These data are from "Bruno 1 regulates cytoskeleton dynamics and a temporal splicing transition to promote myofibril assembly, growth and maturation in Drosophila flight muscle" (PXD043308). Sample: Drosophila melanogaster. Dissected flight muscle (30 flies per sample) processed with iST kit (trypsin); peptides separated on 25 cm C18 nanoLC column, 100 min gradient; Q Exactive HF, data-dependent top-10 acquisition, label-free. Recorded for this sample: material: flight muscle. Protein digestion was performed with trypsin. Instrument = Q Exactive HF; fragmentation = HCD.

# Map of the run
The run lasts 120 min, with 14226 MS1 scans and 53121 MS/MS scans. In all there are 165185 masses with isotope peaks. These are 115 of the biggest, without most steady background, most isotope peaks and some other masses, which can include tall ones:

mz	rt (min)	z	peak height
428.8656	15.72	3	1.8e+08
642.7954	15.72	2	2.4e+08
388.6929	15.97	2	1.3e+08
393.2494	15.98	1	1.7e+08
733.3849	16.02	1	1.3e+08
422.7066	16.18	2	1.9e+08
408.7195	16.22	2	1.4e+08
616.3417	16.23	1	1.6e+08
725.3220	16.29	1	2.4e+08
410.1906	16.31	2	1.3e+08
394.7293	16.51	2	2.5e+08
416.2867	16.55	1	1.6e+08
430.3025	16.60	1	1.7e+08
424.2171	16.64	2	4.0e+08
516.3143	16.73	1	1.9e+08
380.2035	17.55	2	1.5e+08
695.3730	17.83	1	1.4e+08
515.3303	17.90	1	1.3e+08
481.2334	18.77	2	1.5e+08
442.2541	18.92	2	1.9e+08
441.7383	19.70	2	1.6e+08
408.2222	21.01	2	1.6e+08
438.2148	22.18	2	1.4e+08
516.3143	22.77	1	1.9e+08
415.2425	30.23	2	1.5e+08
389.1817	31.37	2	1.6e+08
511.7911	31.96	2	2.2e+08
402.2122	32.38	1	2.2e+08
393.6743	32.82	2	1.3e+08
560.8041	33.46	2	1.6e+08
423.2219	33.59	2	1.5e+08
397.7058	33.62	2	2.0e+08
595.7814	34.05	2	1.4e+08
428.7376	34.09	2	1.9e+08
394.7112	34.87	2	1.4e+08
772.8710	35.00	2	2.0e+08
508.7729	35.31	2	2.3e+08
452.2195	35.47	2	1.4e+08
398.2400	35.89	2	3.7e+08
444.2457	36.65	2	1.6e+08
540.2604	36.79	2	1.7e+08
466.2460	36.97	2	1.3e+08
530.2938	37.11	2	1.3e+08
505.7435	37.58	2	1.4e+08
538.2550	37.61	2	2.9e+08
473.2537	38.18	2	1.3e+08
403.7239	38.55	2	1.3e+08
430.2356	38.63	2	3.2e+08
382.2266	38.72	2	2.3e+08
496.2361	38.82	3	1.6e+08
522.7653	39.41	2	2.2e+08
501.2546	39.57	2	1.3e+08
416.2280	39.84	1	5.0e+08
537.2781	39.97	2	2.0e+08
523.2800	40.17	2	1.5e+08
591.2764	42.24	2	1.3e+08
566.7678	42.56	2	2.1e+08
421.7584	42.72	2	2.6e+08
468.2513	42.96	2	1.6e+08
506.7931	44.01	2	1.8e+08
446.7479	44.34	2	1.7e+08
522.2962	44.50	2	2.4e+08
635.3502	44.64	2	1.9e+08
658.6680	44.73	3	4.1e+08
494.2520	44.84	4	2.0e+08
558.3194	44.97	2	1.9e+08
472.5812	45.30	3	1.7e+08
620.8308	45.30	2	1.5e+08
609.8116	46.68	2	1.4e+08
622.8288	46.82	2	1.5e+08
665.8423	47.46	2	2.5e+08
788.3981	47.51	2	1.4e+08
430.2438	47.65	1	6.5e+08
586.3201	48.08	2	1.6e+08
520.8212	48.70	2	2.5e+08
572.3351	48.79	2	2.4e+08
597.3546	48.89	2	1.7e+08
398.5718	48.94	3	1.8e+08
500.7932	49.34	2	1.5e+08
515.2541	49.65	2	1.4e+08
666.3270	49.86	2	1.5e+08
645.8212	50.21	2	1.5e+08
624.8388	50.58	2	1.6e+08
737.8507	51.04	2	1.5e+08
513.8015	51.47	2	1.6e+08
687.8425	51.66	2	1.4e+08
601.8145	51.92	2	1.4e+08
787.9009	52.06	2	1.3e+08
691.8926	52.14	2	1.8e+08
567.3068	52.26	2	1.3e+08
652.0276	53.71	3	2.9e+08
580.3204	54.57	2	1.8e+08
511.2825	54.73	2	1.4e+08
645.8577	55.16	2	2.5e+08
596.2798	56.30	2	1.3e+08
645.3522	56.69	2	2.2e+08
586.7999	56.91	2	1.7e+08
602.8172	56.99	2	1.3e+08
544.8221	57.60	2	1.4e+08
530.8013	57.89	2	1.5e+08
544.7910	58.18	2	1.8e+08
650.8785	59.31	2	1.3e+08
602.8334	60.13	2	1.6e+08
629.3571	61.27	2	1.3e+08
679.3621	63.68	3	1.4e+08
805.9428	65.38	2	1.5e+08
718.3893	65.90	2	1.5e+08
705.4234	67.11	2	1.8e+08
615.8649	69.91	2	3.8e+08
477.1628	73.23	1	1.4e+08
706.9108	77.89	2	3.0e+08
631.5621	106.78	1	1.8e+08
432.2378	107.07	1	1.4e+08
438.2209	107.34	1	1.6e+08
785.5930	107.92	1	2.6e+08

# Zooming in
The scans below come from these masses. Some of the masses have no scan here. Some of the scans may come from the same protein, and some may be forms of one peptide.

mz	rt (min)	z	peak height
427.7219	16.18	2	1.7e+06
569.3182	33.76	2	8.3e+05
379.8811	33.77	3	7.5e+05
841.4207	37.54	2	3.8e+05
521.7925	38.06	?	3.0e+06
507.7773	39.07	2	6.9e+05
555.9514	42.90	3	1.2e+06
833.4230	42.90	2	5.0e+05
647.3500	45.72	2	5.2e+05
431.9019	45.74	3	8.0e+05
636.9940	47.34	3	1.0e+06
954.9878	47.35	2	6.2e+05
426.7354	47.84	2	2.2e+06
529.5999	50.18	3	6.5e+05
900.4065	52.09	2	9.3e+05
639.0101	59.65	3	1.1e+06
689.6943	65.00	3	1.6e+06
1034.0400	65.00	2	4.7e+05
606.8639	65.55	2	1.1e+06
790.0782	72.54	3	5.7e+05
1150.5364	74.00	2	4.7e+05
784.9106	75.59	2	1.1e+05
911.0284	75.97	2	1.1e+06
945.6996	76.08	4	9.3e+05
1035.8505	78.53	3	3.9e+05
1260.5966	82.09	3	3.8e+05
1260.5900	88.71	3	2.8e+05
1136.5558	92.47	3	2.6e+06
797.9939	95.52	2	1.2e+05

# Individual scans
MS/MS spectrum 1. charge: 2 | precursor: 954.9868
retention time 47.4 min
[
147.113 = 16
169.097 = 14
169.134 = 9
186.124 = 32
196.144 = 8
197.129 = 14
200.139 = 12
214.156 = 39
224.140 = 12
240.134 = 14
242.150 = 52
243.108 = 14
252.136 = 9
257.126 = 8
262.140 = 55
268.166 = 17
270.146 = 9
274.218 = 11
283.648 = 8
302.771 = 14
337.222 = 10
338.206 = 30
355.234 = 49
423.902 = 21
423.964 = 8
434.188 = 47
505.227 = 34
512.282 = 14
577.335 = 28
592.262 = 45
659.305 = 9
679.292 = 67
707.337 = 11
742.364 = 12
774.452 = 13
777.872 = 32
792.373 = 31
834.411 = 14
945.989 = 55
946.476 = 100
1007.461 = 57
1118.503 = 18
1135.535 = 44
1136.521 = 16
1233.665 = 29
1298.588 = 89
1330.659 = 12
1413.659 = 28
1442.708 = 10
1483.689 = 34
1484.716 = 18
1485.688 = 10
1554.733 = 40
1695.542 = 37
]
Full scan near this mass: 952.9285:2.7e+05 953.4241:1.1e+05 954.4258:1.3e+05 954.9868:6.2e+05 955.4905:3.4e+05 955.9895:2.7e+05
Hits:
  QLLAK[Carbamidomethyl]YQSQLSSAGDDK: 90%
From: ATP synthase F(1) complex subunit delta, mitochondrial (ATPsyndelta, Q9W2X6)
Fragment ions: 946.476 is parent-NH3++, 1298.588 is y12, 679.292 is y7, 1007.461 is y10, 262.140 is y2, 945.989 is parent-H2O++, 242.150 is b2, 355.234 is b3, 434.188 is y4, 592.262 is y6, 1135.535 is y11, 1554.733 is y14, 214.156 is a2, 505.227 is y5, 1483.689 is y13, 777.872 is y14++, 792.373 is y8, 338.206 is b3-NH3, 1118.503 is y11-NH3, 147.113 is y1, 834.411 is y15++, 774.452 is b6, 742.364 is y13++, 224.140 is b2-H2O, 337.222 is b3-H2O

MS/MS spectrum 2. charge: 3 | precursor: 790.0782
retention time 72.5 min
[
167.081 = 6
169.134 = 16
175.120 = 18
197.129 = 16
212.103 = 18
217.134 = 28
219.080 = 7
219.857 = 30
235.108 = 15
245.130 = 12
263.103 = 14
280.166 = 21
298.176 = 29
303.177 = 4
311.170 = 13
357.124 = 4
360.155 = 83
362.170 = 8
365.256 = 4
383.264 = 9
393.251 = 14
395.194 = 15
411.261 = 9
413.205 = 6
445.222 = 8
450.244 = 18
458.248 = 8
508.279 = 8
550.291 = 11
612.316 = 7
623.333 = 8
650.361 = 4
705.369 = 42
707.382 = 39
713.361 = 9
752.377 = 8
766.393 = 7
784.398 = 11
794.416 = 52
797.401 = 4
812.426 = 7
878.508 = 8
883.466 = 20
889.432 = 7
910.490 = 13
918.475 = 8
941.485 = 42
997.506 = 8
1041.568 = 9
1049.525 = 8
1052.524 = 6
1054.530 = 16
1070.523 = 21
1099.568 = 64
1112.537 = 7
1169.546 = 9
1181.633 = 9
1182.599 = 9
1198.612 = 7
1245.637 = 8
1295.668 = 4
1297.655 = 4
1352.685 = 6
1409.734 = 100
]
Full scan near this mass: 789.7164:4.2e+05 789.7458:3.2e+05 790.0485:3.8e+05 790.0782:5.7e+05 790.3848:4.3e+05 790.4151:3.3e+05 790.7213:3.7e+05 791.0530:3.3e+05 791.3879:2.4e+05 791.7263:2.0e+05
Hits:
  TSPFDPVTIPNVPLHEYVWR selected as M+1: 90%
From: Luciferin 4-monooxygenase (pdgy, Q9VXZ8)
Fragment ions: 1409.734 is y11, 360.155 is PFD internal, 1099.568 is y8, 705.369 is y11++, 298.176 is PVT internal, 280.166 is PVT-H2O internal, 175.120 is y1, 910.490 is y15++, 311.170 is PNV internal, 550.291 is y8++, 1181.633 is y9-NH3, 411.261 is PVTI internal, 623.333 is y4, 752.377 is y5, 445.222 is y6++, 812.426 is y13++, 889.432 is y6, 413.205 is DPVT internal, 1295.668 is y10-NH3

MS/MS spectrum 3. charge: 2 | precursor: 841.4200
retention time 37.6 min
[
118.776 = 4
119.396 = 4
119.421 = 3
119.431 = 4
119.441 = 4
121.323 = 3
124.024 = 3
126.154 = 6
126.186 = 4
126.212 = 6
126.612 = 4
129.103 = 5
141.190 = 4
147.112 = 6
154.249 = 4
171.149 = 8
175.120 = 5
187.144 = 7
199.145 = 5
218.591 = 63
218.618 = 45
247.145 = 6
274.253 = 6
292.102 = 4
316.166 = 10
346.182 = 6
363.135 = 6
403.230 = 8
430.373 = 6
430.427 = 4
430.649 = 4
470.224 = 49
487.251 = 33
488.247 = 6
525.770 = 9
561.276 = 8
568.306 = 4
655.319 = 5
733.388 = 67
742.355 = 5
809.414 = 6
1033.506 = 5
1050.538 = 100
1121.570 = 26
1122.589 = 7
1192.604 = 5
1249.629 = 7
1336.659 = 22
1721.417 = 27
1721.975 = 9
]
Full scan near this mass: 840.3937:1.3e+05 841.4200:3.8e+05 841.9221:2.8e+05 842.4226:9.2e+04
Hits:
  VVM[Oxidation]SGAAPIGQHDVER: 99%
From: Luciferin 4-monooxygenase (pdgy, Q9VXZ8)
Fragment ions: 1050.538 is y9, 1121.570 is y10, 1336.659 is y13, 525.770 is y9++, 561.276 is b6, 403.230 is y3, 171.149 is a2, 1249.629 is y12, 346.182 is b3, 363.135 is M[Oxidation]SGA internal, 1192.604 is y11, 742.355 is y14++, 199.145 is b2, 1033.506 is y9-NH3, 175.120 is y1, 655.319 is y5

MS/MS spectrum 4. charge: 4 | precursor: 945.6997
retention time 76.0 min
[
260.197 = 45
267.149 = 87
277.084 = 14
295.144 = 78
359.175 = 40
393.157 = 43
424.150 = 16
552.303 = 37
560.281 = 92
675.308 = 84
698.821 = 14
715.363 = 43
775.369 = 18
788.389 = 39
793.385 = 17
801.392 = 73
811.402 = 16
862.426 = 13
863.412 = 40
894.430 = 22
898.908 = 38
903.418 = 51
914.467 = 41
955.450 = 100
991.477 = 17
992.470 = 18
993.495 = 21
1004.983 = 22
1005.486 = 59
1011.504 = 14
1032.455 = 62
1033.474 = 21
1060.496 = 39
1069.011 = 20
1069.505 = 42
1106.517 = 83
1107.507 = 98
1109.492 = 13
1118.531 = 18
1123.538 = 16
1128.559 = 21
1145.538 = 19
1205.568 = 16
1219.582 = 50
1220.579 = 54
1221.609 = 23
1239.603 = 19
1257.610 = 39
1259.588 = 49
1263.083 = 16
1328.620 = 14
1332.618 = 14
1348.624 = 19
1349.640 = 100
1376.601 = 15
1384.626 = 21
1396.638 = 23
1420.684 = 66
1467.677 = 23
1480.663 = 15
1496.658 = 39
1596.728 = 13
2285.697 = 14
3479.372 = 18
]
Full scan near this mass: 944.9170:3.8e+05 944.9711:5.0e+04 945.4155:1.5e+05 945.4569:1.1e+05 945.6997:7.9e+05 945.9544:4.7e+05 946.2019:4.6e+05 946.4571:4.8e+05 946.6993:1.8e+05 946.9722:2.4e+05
Hits:
  FFVSSGSVTVNEDSSVQVLAEEAHNIEDIDANEAR selected as M+1: 98%
From: ATP synthase F(1) complex subunit delta, mitochondrial (ATPsyndelta, Q9W2X6)
Fragment ions: 955.450 is y17++, 560.281 is y5, 267.149 is a2, 675.308 is y6, 295.144 is b2, 1032.455 is y9, 1005.486 is y18++ M+1, 903.418 is y8, 1259.588 is y11, 1069.505 is y19++ M+1, 1060.496 is y19-NH3++, 788.389 is y7, 898.908 is y16++, 1467.677 is y13, 1396.638 is y12, 1004.983 is y18++, 894.430 is b9-H2O, 993.495 is b10-H2O, 1384.626 is y25++, 1069.011 is y19++, 1145.538 is y10, 1118.531 is y20++, 793.385 is b8-H2O, 811.402 is b8, 1205.568 is y22++, 1263.083 is y23++, 1011.504 is b10, 698.821 is y12++, 1596.728 is y14

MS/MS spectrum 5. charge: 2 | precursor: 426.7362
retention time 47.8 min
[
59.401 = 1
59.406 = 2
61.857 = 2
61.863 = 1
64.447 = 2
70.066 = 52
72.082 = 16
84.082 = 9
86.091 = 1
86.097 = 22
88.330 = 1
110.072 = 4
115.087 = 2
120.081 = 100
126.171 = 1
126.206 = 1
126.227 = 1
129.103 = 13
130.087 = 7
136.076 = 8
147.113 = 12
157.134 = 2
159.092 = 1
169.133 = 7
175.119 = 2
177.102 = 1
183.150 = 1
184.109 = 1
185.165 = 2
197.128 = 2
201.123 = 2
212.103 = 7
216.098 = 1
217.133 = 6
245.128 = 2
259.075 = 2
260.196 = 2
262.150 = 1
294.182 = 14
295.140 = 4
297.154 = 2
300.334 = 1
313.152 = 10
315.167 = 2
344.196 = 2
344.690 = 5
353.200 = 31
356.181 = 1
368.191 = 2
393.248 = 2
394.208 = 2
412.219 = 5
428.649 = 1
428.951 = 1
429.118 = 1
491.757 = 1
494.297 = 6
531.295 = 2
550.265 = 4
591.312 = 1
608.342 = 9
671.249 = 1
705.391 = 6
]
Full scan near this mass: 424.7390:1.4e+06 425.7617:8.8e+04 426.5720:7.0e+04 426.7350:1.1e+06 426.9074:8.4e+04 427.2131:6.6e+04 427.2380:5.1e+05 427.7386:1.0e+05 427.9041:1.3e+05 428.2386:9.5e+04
Hits:
  FPNTVFK: 99%
From: Luciferin 4-monooxygenase (pdgy, Q9VXZ8)
Fragment ions: 120.081 is imm(F), 70.066 is imm(P), 353.200 is y6++, 72.082 is imm(V), 294.182 is y2, 129.103 is y1-H2O, 147.113 is y1, 313.152 is PNT internal, 84.082 is imm(K-NH3), 608.342 is y5, 130.087 is y1-NH3, 212.103 is PN internal, 705.391 is y6, 494.297 is y4, 217.133 is a2, 344.690 is y6-NH3++, 412.219 is PNTV internal, 295.140 is PNT-H2O internal, 393.248 is y3, 344.196 is y6-H2O++, 201.123 is TV internal, 245.128 is b2, 297.154 is NTV-H2O internal, 315.167 is NTV internal, 216.098 is NT internal, 591.312 is y5-NH3, 184.109 is PN-CO internal

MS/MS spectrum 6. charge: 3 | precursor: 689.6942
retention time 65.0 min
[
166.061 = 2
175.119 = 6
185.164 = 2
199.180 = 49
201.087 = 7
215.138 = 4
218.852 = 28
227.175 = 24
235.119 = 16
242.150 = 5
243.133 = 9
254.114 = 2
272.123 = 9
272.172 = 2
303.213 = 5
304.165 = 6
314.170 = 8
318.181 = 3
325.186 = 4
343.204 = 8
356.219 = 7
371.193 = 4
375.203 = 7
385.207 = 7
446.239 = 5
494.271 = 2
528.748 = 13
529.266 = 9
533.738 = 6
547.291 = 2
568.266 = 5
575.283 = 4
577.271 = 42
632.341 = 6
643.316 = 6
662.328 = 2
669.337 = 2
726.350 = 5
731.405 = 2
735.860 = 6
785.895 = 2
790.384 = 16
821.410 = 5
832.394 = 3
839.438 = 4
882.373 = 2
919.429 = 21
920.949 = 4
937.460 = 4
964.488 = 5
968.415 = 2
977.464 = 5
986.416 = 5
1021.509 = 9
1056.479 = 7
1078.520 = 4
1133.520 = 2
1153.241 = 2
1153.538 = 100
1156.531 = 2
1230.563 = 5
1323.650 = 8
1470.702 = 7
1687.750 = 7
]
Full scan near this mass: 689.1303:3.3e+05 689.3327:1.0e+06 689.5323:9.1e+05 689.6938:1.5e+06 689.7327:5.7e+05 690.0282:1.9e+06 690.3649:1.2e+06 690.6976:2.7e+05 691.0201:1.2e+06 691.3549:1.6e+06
Hits:
  ILEAAVFGIPHEFNGEAPR: 99%
From: Luciferin 4-monooxygenase (pdgy, Q9VXZ8)
Fragment ions: 1153.538 is y10, 199.180 is a2, 577.271 is y10++, 227.175 is b2, 919.429 is y8, 235.119 is PH internal, 790.384 is y7, 528.748 is y9++, 243.133 is LE internal, 272.123 is EAA internal, 529.266 is y5, 314.170 is LEA internal, 343.204 is y3, 1323.650 is y12, 1470.702 is y13, 375.203 is AVFG internal, 1056.479 is y9, 201.087 is EA internal, 385.207 is LEAA internal, 356.219 is b3, 304.165 is VFG internal, 735.860 is y13++, 643.316 is y6, 175.119 is y1, 568.266 is y10-H2O++, 242.150 is AAV internal, 215.138 is LE-CO internal, 371.193 is EAAV internal, 920.949 is y17++, 318.181 is AVF internal, 254.114 is EAA-H2O internal, 272.172 is y2, 662.328 is y12++

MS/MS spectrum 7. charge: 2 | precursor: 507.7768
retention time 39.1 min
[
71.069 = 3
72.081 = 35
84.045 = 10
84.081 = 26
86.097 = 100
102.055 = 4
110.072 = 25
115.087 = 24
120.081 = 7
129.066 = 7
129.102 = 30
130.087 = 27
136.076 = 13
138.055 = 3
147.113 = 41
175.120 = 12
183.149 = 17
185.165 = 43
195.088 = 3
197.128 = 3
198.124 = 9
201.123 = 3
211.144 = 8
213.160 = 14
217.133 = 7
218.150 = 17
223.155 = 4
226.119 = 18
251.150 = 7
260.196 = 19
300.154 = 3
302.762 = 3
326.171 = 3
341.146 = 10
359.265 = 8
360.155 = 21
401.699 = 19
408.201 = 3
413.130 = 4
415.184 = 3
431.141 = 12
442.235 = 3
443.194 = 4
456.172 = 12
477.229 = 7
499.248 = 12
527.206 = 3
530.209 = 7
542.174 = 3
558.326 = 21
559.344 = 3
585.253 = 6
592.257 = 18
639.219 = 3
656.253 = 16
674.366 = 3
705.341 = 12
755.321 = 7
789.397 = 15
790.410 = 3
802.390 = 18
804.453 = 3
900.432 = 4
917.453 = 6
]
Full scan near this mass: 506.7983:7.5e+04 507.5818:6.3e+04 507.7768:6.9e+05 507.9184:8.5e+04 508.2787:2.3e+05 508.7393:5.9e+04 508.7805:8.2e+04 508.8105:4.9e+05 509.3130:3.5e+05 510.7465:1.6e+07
Hits:
  IVPLDGSDAK: 99%
From: Luciferin 4-monooxygenase (pdgy, Q9VXZ8)
Fragment ions: 86.097 is imm(L/I), 185.165 is a2, 147.113 is y1, 72.081 is imm(V), 129.102 is y1-H2O, 130.087 is y1-NH3, 84.081 is imm(K-NH3), 401.699 is y8++, 802.390 is y8, 592.257 is y6, 218.150 is y2, 183.149 is PL-CO internal, 213.160 is b2, 705.341 is y7, 211.144 is PL internal, 477.229 is y5, 585.253 is PLDGSD internal, 201.123 is y2-NH3, 197.128 is VP internal, 326.171 is PLD internal

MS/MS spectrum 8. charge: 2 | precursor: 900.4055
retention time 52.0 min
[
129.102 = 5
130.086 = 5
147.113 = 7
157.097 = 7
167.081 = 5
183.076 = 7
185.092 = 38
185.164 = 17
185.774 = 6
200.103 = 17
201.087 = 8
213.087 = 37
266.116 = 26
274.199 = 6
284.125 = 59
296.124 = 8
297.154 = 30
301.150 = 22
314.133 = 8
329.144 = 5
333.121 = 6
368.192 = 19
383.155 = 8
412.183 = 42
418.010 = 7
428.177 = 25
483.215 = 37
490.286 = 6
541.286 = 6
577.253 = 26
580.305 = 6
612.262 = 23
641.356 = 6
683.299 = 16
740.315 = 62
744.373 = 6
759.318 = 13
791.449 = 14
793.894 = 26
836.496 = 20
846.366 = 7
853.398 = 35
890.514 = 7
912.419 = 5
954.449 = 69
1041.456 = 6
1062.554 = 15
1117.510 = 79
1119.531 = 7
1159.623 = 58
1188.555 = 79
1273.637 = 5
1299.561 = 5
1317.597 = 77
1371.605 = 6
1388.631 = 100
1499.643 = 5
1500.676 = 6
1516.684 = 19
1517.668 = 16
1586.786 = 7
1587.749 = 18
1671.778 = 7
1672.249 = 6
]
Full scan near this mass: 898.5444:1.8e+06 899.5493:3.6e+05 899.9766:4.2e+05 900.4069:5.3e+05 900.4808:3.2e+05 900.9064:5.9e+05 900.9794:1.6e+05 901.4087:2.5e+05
Hits:
  DPAQAEAYTIYC[Carbamidomethyl]QNR: 99%
From: Dorsal interacting protein 4 (lwr, Q7KNM2)
Fragment ions: 1388.631 is y11, 1117.510 is y8, 1188.555 is y9, 1317.597 is y10, 954.449 is y7, 740.315 is y5, 284.125 is b3, 412.183 is b4, 185.092 is a2, 483.215 is b5, 213.087 is b2, 853.398 is y6, 297.154 is PAQ internal, 266.116 is b3-H2O, 577.253 is y4, 612.262 is b6, 1516.684 is y12, 368.192 is PAQA internal, 200.103 is AQ internal, 683.299 is b7, 201.087 is AE internal, 846.366 is b8, 183.076 is AE-H2O internal, 1371.605 is y11-NH3, 329.144 is QAE internal
Looks chimeric with: IVPSENPGDVTTVETIK (2+), giving 147.113 is y1, 490.286 is y4, 791.449 is y7, 890.514 is y8, 1159.623 is y11, 1586.786 is y15

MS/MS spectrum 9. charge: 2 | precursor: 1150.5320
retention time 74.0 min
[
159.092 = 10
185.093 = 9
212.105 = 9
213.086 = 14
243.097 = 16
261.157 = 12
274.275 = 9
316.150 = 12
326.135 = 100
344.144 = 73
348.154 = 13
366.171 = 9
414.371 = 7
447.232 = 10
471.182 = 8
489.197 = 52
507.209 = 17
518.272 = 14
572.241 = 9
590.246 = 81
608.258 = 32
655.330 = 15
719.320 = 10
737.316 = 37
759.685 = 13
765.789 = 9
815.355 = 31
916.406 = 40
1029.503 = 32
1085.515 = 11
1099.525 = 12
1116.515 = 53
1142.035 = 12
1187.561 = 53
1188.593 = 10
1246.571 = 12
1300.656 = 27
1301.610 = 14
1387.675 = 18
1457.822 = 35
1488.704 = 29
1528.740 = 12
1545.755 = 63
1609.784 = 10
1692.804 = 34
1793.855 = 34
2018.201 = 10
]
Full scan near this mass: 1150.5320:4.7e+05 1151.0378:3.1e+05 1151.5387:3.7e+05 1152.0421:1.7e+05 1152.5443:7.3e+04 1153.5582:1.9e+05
Hits:
  [Acetyl]-AETYTFGTSLASITC[Carbamidomethyl]HAWNK: 99%
From: Actin-related protein 2/3 complex subunit (Arpc1, O97182)
Fragment ions: 326.135 is b3-H2O, 590.246 is b5-H2O, 344.144 is b3, 1545.755 is y14, 1187.561 is y10, 1116.515 is y9, 489.197 is b4-H2O, 916.406 is y7, 737.316 is b6-H2O, 1793.855 is y16, 1692.804 is y15, 1029.503 is y8, 608.258 is b5, 815.355 is y6, 1488.704 is y13, 1300.656 is y11, 1387.675 is y12, 507.209 is b4, 243.097 is b2, 655.330 is y5, 518.272 is y4, 316.150 is a3, 261.157 is y2, 1528.740 is y14-NH3, 1142.035 is parent-NH3++, 1085.515 is y19-NH3++, 447.232 is y3, 159.092 is imm(W)

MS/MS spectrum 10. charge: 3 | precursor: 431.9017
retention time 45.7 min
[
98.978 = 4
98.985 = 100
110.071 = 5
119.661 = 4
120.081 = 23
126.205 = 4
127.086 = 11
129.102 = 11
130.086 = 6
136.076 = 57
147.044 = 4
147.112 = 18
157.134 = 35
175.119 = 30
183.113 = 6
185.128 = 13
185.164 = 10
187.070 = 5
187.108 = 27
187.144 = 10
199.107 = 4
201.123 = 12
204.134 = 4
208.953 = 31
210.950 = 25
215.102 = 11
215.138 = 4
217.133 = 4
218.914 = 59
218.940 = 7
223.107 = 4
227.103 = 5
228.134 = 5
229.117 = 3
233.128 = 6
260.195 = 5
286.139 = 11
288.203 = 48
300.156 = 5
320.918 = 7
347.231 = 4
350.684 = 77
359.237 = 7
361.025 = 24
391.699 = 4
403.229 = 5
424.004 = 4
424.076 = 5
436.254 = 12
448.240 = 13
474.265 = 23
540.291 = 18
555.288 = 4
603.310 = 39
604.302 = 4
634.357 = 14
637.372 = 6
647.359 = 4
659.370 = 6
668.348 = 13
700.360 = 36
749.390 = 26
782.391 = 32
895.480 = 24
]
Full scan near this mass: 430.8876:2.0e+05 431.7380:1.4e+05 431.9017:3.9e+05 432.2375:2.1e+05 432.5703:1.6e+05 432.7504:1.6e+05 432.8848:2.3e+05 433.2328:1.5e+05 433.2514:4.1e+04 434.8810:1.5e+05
Hits:
  LADVLNQHDLR: 99%
From: Actin-related protein 2/3 complex subunit (Arpc1, O97182)
Fragment ions: 288.203 is y2, 157.134 is a2, 782.391 is y6, 175.119 is y1, 895.480 is y7, 540.291 is y4, 185.128 is b2, 448.240 is y7++, 668.348 is y5, 286.139 is ADV internal, 110.071 is imm(H), 403.229 is y3, 300.156 is b3, 391.699 is y6++, 555.288 is y9++

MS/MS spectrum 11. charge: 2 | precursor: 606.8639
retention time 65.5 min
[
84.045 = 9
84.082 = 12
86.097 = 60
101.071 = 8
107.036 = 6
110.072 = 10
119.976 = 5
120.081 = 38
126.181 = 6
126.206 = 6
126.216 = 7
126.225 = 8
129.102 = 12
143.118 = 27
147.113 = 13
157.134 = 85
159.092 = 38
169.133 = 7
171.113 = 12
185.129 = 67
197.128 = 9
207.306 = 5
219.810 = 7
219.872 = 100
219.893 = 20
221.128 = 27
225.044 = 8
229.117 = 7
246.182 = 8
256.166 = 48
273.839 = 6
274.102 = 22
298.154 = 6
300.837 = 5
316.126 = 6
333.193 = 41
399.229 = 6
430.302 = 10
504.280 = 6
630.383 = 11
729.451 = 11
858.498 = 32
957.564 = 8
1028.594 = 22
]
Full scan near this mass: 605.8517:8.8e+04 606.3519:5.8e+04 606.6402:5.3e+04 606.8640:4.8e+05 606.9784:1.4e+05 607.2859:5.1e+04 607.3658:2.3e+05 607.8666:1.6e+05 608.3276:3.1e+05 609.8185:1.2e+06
Hits:
  AIAVEVAEALVK: 99%
From: ATP synthase F(1) complex subunit delta, mitochondrial (ATPsyndelta, Q9W2X6)
Fragment ions: 157.134 is a2, 185.129 is b2, 86.097 is imm(L/I), 256.166 is b3, 858.498 is y8, 143.118 is AV-CO internal, 1028.594 is y10, 147.113 is y1, 171.113 is AV internal, 129.102 is y1-H2O, 84.082 is imm(K-NH3), 630.383 is y6, 729.451 is y7, 430.302 is y4, 84.045 is imm(E-H2O), 957.564 is y9, 246.182 is y2, 229.117 is VE internal

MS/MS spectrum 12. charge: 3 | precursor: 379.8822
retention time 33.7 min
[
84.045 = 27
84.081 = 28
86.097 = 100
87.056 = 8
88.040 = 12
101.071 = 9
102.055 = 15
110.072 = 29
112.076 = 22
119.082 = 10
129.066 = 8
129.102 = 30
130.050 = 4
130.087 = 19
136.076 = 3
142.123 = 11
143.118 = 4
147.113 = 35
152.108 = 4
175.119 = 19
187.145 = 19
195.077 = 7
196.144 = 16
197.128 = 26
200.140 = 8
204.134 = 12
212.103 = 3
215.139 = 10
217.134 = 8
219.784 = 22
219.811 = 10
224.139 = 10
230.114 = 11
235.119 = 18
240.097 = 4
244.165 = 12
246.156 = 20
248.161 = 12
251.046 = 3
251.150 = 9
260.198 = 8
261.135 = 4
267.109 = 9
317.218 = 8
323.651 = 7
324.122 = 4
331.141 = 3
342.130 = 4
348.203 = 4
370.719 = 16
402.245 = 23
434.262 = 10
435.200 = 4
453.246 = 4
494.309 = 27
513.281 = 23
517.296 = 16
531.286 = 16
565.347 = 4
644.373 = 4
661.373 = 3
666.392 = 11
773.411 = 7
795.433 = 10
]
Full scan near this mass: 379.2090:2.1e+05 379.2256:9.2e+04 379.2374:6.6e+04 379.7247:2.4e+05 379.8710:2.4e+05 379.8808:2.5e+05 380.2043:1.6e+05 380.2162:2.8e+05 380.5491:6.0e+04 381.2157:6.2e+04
Hits:
  LTQETAPHLK: 99%
From: Luciferin 4-monooxygenase (pdgy, Q9VXZ8)
Fragment ions: 86.097 is imm(L/I), 147.113 is y1, 129.102 is y1-H2O, 110.072 is imm(H), 84.081 is imm(K-NH3), 494.309 is y4, 84.045 is imm(E-H2O), 197.128 is b2-H2O, 187.145 is a2, 130.087 is y1-NH3, 102.055 is imm(E), 666.392 is y6, 795.433 is y7, 215.139 is b2, 101.071 is imm(Q), 260.198 is y2, 453.246 is y8-H2O++, 565.347 is y5, 348.203 is PHL internal

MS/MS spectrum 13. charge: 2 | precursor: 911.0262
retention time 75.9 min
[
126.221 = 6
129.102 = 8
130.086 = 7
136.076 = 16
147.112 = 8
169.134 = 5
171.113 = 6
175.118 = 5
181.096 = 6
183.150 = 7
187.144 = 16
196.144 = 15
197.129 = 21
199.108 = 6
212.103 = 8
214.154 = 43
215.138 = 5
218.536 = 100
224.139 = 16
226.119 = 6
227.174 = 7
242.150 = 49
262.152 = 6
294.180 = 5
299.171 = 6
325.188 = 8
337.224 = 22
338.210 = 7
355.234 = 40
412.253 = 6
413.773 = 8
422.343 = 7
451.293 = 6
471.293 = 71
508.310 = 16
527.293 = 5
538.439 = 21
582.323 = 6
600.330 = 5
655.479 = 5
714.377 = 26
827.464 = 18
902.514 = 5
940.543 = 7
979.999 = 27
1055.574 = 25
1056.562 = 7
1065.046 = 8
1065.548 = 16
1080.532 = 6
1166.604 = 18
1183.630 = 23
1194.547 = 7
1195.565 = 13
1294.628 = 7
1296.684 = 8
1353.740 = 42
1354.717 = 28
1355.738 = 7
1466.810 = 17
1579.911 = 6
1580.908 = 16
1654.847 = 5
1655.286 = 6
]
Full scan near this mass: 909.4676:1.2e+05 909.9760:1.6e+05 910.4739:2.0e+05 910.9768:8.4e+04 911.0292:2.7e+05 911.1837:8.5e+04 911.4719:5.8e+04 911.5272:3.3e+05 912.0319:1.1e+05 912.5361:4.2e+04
Hits:
  QILLGIQDLLNEPNIK: 99%
From: Dorsal interacting protein 4 (lwr, Q7KNM2)
Fragment ions: 471.293 is y4, 242.150 is b2, 214.154 is a2, 1353.740 is y12, 355.234 is b3, 714.377 is y6, 1055.574 is y9, 1183.630 is y10, 337.224 is b3-H2O, 827.464 is y7, 1166.604 is y10-NH3, 1466.810 is y13, 508.310 is b5-NH3, 224.139 is b2-H2O, 129.102 is y1-H2O, 212.103 is PN internal, 147.112 is y1, 325.188 is PNI internal, 130.086 is y1-NH3, 338.210 is b3-NH3, 227.174 is IL internal, 940.543 is y8, 582.323 is y5-H2O, 451.293 is b4-NH3, 299.171 is GIQ internal, 1579.911 is y14, 171.113 is LG internal, 412.253 is LGIQ internal, 600.330 is y5, 902.514 is parent-NH3++

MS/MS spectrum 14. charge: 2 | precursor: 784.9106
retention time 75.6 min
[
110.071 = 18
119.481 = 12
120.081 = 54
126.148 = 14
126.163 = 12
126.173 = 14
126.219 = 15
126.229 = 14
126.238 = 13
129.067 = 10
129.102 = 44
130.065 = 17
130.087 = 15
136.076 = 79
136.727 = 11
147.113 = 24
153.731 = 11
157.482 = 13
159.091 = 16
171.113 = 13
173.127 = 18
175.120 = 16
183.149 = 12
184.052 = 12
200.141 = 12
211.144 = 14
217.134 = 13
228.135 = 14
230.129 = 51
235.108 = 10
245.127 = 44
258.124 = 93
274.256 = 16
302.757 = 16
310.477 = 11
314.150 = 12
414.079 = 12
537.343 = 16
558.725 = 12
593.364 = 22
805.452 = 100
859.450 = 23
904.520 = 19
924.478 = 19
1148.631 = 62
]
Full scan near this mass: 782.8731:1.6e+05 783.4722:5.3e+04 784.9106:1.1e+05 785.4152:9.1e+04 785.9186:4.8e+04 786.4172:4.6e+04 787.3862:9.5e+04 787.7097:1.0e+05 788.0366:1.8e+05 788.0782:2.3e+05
Hits:
  WAYPFVPDIGLYK: 99%
From: Translation initiation factor eIF2B subunit epsilon (EG:86E4.1, O46090)
Fragment ions: 805.452 is y7, 258.124 is b2, 136.076 is imm(Y), 1148.631 is y10, 120.081 is imm(F), 230.129 is a2, 129.102 is y1-H2O, 245.127 is PF internal, 147.113 is y1, 593.364 is y5, 904.520 is y8, 159.091 is imm(W), 130.087 is y1-NH3, 171.113 is IG internal, 217.134 is PF-CO internal, 235.108 is AY internal

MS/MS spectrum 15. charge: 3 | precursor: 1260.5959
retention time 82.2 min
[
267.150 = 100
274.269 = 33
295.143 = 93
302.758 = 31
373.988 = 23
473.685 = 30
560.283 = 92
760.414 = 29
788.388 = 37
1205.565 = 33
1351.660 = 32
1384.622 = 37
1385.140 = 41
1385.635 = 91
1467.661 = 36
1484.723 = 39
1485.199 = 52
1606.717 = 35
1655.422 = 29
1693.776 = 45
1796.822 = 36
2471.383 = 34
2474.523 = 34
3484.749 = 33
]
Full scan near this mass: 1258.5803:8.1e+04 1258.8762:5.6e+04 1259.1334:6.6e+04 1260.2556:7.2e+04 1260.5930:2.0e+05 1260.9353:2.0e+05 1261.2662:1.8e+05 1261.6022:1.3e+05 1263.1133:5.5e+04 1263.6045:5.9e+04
Hits:
  FFVSSGSVTVN[Deamidated]EDSSVQVLAEEAHNIEDIDANEAR: 70%
  FFVSSGSVTVNEDSSVQVLAEEAHNIEDIDANEAR selected as M+1: 5%
From: ATP synthase F(1) complex subunit delta, mitochondrial (ATPsyndelta, Q9W2X6), if the peptide is right
Fragment ions for the first candidate: 267.150 is a2, 295.143 is b2, 560.283 is y5, 1385.635 is y25++ M+1, 1485.199 is y27++, 1693.776 is y32++, 1385.140 is y25++, 788.388 is y7, 1796.822 is y16, 1467.661 is y13, 1606.717 is y30++, 1205.565 is y22++

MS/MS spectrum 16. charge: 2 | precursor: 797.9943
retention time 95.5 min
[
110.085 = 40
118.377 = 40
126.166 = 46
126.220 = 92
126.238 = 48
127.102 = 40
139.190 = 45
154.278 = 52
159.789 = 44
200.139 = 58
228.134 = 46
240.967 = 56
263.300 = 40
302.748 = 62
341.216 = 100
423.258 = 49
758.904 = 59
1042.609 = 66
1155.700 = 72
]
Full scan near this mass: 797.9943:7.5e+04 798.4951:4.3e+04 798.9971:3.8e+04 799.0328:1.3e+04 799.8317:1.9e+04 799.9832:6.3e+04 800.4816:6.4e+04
Hits:
  QVLVIGEIIQELLK: 90%
From: Elongator complex protein 3 (Elp3, Q9VQZ6)
Fragment ions: 341.216 is b3, 1155.700 is y10, 1042.609 is y9, 200.139 is a2, 423.258 is b4-NH3, 228.134 is b2

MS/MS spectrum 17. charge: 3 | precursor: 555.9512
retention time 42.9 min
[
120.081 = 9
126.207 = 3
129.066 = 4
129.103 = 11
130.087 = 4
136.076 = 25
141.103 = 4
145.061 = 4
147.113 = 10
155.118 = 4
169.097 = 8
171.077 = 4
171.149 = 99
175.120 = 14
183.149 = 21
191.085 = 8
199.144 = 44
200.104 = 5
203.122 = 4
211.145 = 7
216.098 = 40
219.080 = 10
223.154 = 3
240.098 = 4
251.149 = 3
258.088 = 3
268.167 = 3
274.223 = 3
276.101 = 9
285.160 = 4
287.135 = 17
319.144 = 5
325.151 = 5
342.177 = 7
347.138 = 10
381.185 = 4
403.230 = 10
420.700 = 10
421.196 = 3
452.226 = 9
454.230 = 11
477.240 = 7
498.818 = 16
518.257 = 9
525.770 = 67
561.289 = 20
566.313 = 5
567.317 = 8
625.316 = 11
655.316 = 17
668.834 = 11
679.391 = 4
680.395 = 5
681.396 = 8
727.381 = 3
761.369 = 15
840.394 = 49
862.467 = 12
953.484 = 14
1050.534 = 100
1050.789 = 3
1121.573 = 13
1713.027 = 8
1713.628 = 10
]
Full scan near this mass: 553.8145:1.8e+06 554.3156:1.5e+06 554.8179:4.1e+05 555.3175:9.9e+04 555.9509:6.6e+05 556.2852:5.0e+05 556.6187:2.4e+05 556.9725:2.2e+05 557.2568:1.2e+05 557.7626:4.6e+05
Against scan 3, the neutral mass is about 15.99 Da lighter. Recurring here: scan 3's b2, y1, y3, y5, y9, y9++ and y10.
Hits:
  VVMSGAAPIGQHDVER: 99%
From: Luciferin 4-monooxygenase (pdgy, Q9VXZ8)
Fragment ions: 1050.534 is y9, 171.149 is a2, 525.770 is y9++, 840.394 is y7, 199.144 is b2, 216.098 is SGA internal, 183.149 is PI-CO internal, 561.289 is y10++, 655.316 is y5, 287.135 is y2-NH3, 175.120 is y1, 953.484 is y8, 1121.573 is y10, 625.316 is y12++, 668.834 is y13++, 403.230 is y3, 347.138 is MSGA internal, 420.700 is y7++, 219.080 is MS internal, 276.101 is MSG internal, 518.257 is y4, 191.085 is MS-CO internal, 169.097 is AP internal, 211.145 is PI internal, 477.240 is y8++, 200.104 is GAA internal, 129.066 is GA internal, 141.103 is AP-CO internal, 145.061 is SG internal, 268.167 is PIG internal

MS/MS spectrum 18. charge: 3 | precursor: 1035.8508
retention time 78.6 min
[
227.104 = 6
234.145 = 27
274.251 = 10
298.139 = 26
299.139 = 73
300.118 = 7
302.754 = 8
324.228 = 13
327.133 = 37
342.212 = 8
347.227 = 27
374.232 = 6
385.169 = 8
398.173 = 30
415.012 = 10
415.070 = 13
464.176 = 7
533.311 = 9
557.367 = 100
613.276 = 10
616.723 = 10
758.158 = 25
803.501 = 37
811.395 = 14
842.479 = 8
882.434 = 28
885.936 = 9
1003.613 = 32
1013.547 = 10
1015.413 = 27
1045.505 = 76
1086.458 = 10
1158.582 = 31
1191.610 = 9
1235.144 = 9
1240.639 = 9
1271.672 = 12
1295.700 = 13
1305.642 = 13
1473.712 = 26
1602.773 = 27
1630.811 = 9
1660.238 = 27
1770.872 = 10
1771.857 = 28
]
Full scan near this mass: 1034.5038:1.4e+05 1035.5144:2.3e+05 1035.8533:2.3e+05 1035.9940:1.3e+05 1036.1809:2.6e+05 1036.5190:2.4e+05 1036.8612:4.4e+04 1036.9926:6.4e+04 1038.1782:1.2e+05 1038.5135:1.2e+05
Hits: not identified

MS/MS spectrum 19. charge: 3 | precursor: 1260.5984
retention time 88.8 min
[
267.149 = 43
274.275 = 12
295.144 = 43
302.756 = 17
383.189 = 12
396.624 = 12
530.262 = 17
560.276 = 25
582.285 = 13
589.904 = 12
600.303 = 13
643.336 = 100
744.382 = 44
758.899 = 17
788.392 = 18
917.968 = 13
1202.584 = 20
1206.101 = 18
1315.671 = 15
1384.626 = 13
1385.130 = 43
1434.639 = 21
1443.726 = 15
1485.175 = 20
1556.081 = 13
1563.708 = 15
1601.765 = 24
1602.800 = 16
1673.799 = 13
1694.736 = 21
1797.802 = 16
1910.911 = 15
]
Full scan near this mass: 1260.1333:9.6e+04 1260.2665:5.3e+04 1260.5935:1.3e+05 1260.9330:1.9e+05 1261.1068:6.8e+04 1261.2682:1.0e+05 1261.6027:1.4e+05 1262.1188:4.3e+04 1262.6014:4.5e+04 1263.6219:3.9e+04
Hits:
  FFVSSGSVTVNEDSSVQVLAEEAHN[Deamidated]IEDIDANEAR: 35%
  FFVSSGSVTVNEDSSVQVLAEEAHNIEDIDANEAR selected as M+1: 10%
  FFVSSGSVTVN[Deamidated]EDSSVQVLAEEAHNIEDIDANEAR: 5%
From: ATP synthase F(1) complex subunit delta, mitochondrial (ATPsyndelta, Q9W2X6), if the peptide is right
Fragment ions for the first candidate: 295.144 is b2, 1385.130 is y25++, 267.149 is a2, 560.276 is y5, 1601.765 is b30-H2O++, 1434.639 is y26++, 1485.175 is y27++, 788.392 is y7, 1797.802 is y16, 1910.911 is y17

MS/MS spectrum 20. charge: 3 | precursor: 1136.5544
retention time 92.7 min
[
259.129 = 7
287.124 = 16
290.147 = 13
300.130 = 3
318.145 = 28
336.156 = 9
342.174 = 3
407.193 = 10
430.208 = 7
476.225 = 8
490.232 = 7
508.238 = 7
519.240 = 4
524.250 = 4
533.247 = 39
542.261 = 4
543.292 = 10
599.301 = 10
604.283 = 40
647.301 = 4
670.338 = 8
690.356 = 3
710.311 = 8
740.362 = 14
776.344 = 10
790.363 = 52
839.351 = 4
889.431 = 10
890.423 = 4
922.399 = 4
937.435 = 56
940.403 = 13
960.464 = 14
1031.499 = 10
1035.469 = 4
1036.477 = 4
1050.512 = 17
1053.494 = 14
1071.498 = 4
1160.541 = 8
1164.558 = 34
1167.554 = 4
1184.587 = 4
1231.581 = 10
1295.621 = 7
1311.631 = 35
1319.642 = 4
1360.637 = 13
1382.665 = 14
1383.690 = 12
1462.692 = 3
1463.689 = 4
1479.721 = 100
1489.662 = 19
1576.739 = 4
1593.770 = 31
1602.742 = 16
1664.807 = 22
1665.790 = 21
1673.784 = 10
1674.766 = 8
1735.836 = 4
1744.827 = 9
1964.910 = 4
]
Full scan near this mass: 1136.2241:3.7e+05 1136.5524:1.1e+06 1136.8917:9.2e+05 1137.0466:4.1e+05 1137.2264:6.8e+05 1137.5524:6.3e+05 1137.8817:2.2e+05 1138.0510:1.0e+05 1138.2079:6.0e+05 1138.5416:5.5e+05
Hits: no confident match

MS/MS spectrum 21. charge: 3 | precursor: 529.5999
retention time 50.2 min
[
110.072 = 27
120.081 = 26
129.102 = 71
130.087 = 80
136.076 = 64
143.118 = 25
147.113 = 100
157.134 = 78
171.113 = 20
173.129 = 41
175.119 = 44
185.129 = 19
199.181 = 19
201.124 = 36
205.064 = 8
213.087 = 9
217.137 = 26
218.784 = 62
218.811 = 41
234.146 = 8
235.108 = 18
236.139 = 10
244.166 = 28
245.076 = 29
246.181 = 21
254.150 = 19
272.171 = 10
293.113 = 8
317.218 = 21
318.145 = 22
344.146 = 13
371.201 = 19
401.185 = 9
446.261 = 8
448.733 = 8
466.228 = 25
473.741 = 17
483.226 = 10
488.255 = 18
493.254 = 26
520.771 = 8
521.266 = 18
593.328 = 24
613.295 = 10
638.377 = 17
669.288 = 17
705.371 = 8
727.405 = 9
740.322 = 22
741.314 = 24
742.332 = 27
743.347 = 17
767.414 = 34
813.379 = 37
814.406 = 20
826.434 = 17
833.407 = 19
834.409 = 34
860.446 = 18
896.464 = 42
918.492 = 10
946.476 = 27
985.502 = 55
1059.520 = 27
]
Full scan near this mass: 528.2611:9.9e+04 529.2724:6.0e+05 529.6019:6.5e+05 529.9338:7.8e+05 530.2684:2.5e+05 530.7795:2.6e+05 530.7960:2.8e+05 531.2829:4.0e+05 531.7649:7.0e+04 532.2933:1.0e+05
Hits:
  ALEDVYEENHLVR: 99%
From: Translation initiation factor eIF2B subunit epsilon (EG:86E4.1, O46090)
Fragment ions: 157.134 is a2, 136.076 is imm(Y), 175.119 is y1, 896.464 is y7, 767.414 is y6, 1059.520 is y8, 110.072 is imm(H), 185.129 is b2, 521.266 is y8-H2O++, 638.377 is y5, 344.146 is EDV internal, 448.733 is y7++

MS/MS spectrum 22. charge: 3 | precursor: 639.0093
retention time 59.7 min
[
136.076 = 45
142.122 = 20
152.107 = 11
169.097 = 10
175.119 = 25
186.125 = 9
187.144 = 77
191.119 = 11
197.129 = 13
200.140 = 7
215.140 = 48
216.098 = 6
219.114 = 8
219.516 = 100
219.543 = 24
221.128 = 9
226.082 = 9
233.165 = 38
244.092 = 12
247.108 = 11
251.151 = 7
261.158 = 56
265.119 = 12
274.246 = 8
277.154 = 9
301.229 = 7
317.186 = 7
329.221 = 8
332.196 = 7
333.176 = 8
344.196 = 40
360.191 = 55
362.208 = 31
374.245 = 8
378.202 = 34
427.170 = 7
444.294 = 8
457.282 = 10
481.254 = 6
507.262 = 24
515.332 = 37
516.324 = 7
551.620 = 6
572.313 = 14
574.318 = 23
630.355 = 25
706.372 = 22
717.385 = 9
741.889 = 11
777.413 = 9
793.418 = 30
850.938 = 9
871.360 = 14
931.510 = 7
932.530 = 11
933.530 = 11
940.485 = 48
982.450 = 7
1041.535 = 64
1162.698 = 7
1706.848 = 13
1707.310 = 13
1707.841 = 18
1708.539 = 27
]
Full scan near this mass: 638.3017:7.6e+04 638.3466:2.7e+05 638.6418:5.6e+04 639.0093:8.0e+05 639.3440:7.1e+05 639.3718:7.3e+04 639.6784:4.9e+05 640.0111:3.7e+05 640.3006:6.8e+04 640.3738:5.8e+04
Hits:
  LTFAAANK[Carbamidomethyl]TFYDAAVVR: 70%
From: ATP synthase F(1) complex subunit delta, mitochondrial (ATPsyndelta, Q9W2X6), if the peptide is right
Fragment ions: 187.144 is a2, 1041.535 is y9, 215.140 is b2, 940.485 is y8, 136.076 is imm(Y), 344.196 is b3-H2O, 515.332 is y5, 362.208 is b3, 793.418 is y7, 630.355 is y6, 175.119 is y1, 706.372 is y12++, 197.129 is b2-H2O, 191.119 is FA-CO internal, 741.889 is y13++, 777.413 is y14++, 850.938 is y15++, 444.294 is y4, 219.114 is FA internal

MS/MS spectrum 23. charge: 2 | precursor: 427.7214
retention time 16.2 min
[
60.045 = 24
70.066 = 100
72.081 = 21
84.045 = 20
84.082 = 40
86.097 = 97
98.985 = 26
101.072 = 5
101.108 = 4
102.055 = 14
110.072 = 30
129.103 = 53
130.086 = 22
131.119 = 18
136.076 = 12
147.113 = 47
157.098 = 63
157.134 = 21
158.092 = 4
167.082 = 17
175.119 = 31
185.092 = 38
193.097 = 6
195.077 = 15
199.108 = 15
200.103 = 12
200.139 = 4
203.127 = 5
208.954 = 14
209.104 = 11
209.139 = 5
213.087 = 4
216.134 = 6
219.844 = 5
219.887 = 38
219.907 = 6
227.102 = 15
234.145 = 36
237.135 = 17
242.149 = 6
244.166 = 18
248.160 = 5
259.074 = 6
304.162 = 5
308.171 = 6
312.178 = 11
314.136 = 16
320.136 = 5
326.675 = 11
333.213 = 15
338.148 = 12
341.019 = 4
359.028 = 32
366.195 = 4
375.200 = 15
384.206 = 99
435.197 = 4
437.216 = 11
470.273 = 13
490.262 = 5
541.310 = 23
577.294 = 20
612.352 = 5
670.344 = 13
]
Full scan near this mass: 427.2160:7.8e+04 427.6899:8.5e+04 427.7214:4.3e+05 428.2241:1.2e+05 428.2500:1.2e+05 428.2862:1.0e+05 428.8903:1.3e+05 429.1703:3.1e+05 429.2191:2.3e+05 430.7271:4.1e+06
Hits:
  SPEAHVSK: 99%
From: Translation initiation factor eIF2B subunit epsilon (EG:86E4.1, O46090)
Fragment ions: 70.066 is imm(P), 384.206 is y7++, 157.098 is a2, 129.103 is y1-H2O, 147.113 is y1, 84.082 is imm(K-NH3), 185.092 is b2, 234.145 is y2, 110.072 is imm(H), 60.045 is a1, 541.310 is y5, 130.086 is y1-NH3, 72.081 is imm(V), 84.045 is imm(E-H2O), 167.082 is b2-H2O, 237.135 is HV internal, 314.136 is b3, 333.213 is y3, 227.102 is PE internal, 199.108 is PE-CO internal, 375.200 is y7-H2O++, 102.055 is imm(E), 470.273 is y4, 338.148 is EAH internal, 209.104 is AH internal, 437.216 is EAHV internal, 326.675 is y6-H2O++, 308.171 is AHV internal, 216.134 is y2-H2O, 209.139 is HV-CO internal, 320.136 is EAH-H2O internal, 435.197 is PEAH internal, 101.108 is imm(K)

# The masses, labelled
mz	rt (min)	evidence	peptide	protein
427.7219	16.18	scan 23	SPEAHVSK	EG:86E4.1
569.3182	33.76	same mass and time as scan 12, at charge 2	LTQETAPHLK	pdgy
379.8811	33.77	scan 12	LTQETAPHLK	pdgy
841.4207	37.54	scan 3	VVM[Oxidation]SGAAPIGQHDVER	pdgy
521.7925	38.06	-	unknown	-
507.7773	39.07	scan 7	IVPLDGSDAK	pdgy
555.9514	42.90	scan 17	VVMSGAAPIGQHDVER	pdgy
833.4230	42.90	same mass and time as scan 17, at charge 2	VVMSGAAPIGQHDVER	pdgy
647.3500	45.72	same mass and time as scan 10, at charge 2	LADVLNQHDLR	Arpc1
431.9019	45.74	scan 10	LADVLNQHDLR	Arpc1
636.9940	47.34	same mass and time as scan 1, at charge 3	QLLAK[Carbamidomethyl]YQSQLSSAGDDK	ATPsyndelta
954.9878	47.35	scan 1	QLLAK[Carbamidomethyl]YQSQLSSAGDDK	ATPsyndelta
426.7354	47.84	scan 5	FPNTVFK	pdgy
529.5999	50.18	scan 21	ALEDVYEENHLVR	EG:86E4.1
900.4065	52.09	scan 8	DPAQAEAYTIYC[Carbamidomethyl]QNR	lwr
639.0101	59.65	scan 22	LTFAAANK[Carbamidomethyl]TFYDAAVVR (uncertain)	ATPsyndelta, if the peptide is right
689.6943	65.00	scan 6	ILEAAVFGIPHEFNGEAPR	pdgy
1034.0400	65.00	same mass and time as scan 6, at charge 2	ILEAAVFGIPHEFNGEAPR	pdgy
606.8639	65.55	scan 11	AIAVEVAEALVK	ATPsyndelta
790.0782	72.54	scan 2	TSPFDPVTIPNVPLHEYVWR selected as M+1	pdgy
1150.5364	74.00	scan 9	[Acetyl]-AETYTFGTSLASITC[Carbamidomethyl]HAWNK	Arpc1
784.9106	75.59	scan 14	WAYPFVPDIGLYK	EG:86E4.1
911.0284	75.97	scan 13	QILLGIQDLLNEPNIK	lwr
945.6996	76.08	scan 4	FFVSSGSVTVNEDSSVQVLAEEAHNIEDIDANEAR selected as M+1	ATPsyndelta
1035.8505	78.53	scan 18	unknown	-
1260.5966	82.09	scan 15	FFVSSGSVTVN[Deamidated]EDSSVQVLAEEAHNIEDIDANEAR (uncertain)	ATPsyndelta, if the peptide is right
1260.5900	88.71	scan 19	FFVSSGSVTVNEDSSVQVLAEEAHN[Deamidated]IEDIDANEAR (only a guess)	ATPsyndelta, if the peptide is right
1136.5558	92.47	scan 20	unknown	-
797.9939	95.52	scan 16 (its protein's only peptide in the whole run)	QVLVIGEIIQELLK	Elp3 (rests on one peptide)

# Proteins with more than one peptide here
- Scans 1, 4 and 11: 3 peptides of ATP synthase F(1) complex subunit delta, mitochondrial (ATPsyndelta, Q9W2X6). These scans cover residues 86-137 and 143-154 of its 157 residues. Scans 15, 19 and 22 may belong here too.
- Scans 2, 3, 5, 6, 7, 12 and 17: 6 peptides of Luciferin 4-monooxygenase (pdgy, Q9VXZ8). These scans cover residues 64-83, 355-380, 385-391, 427-436 and 520-538 of its 597 residues.
- Scans 8 and 13: 2 peptides of Dorsal interacting protein 4 (lwr, Q7KNM2). These scans cover residues 111-141 of its 159 residues.
- Scans 9 and 10: 2 peptides of Actin-related protein 2/3 complex subunit (Arpc1, O97182). These scans cover residues 2-21 and 47-57 of its 377 residues.
- Scans 14, 21 and 23: 3 peptides of Translation initiation factor eIF2B subunit epsilon (EG:86E4.1, O46090). These scans cover residues 284-296, 311-318 and 596-608 of its 669 residues.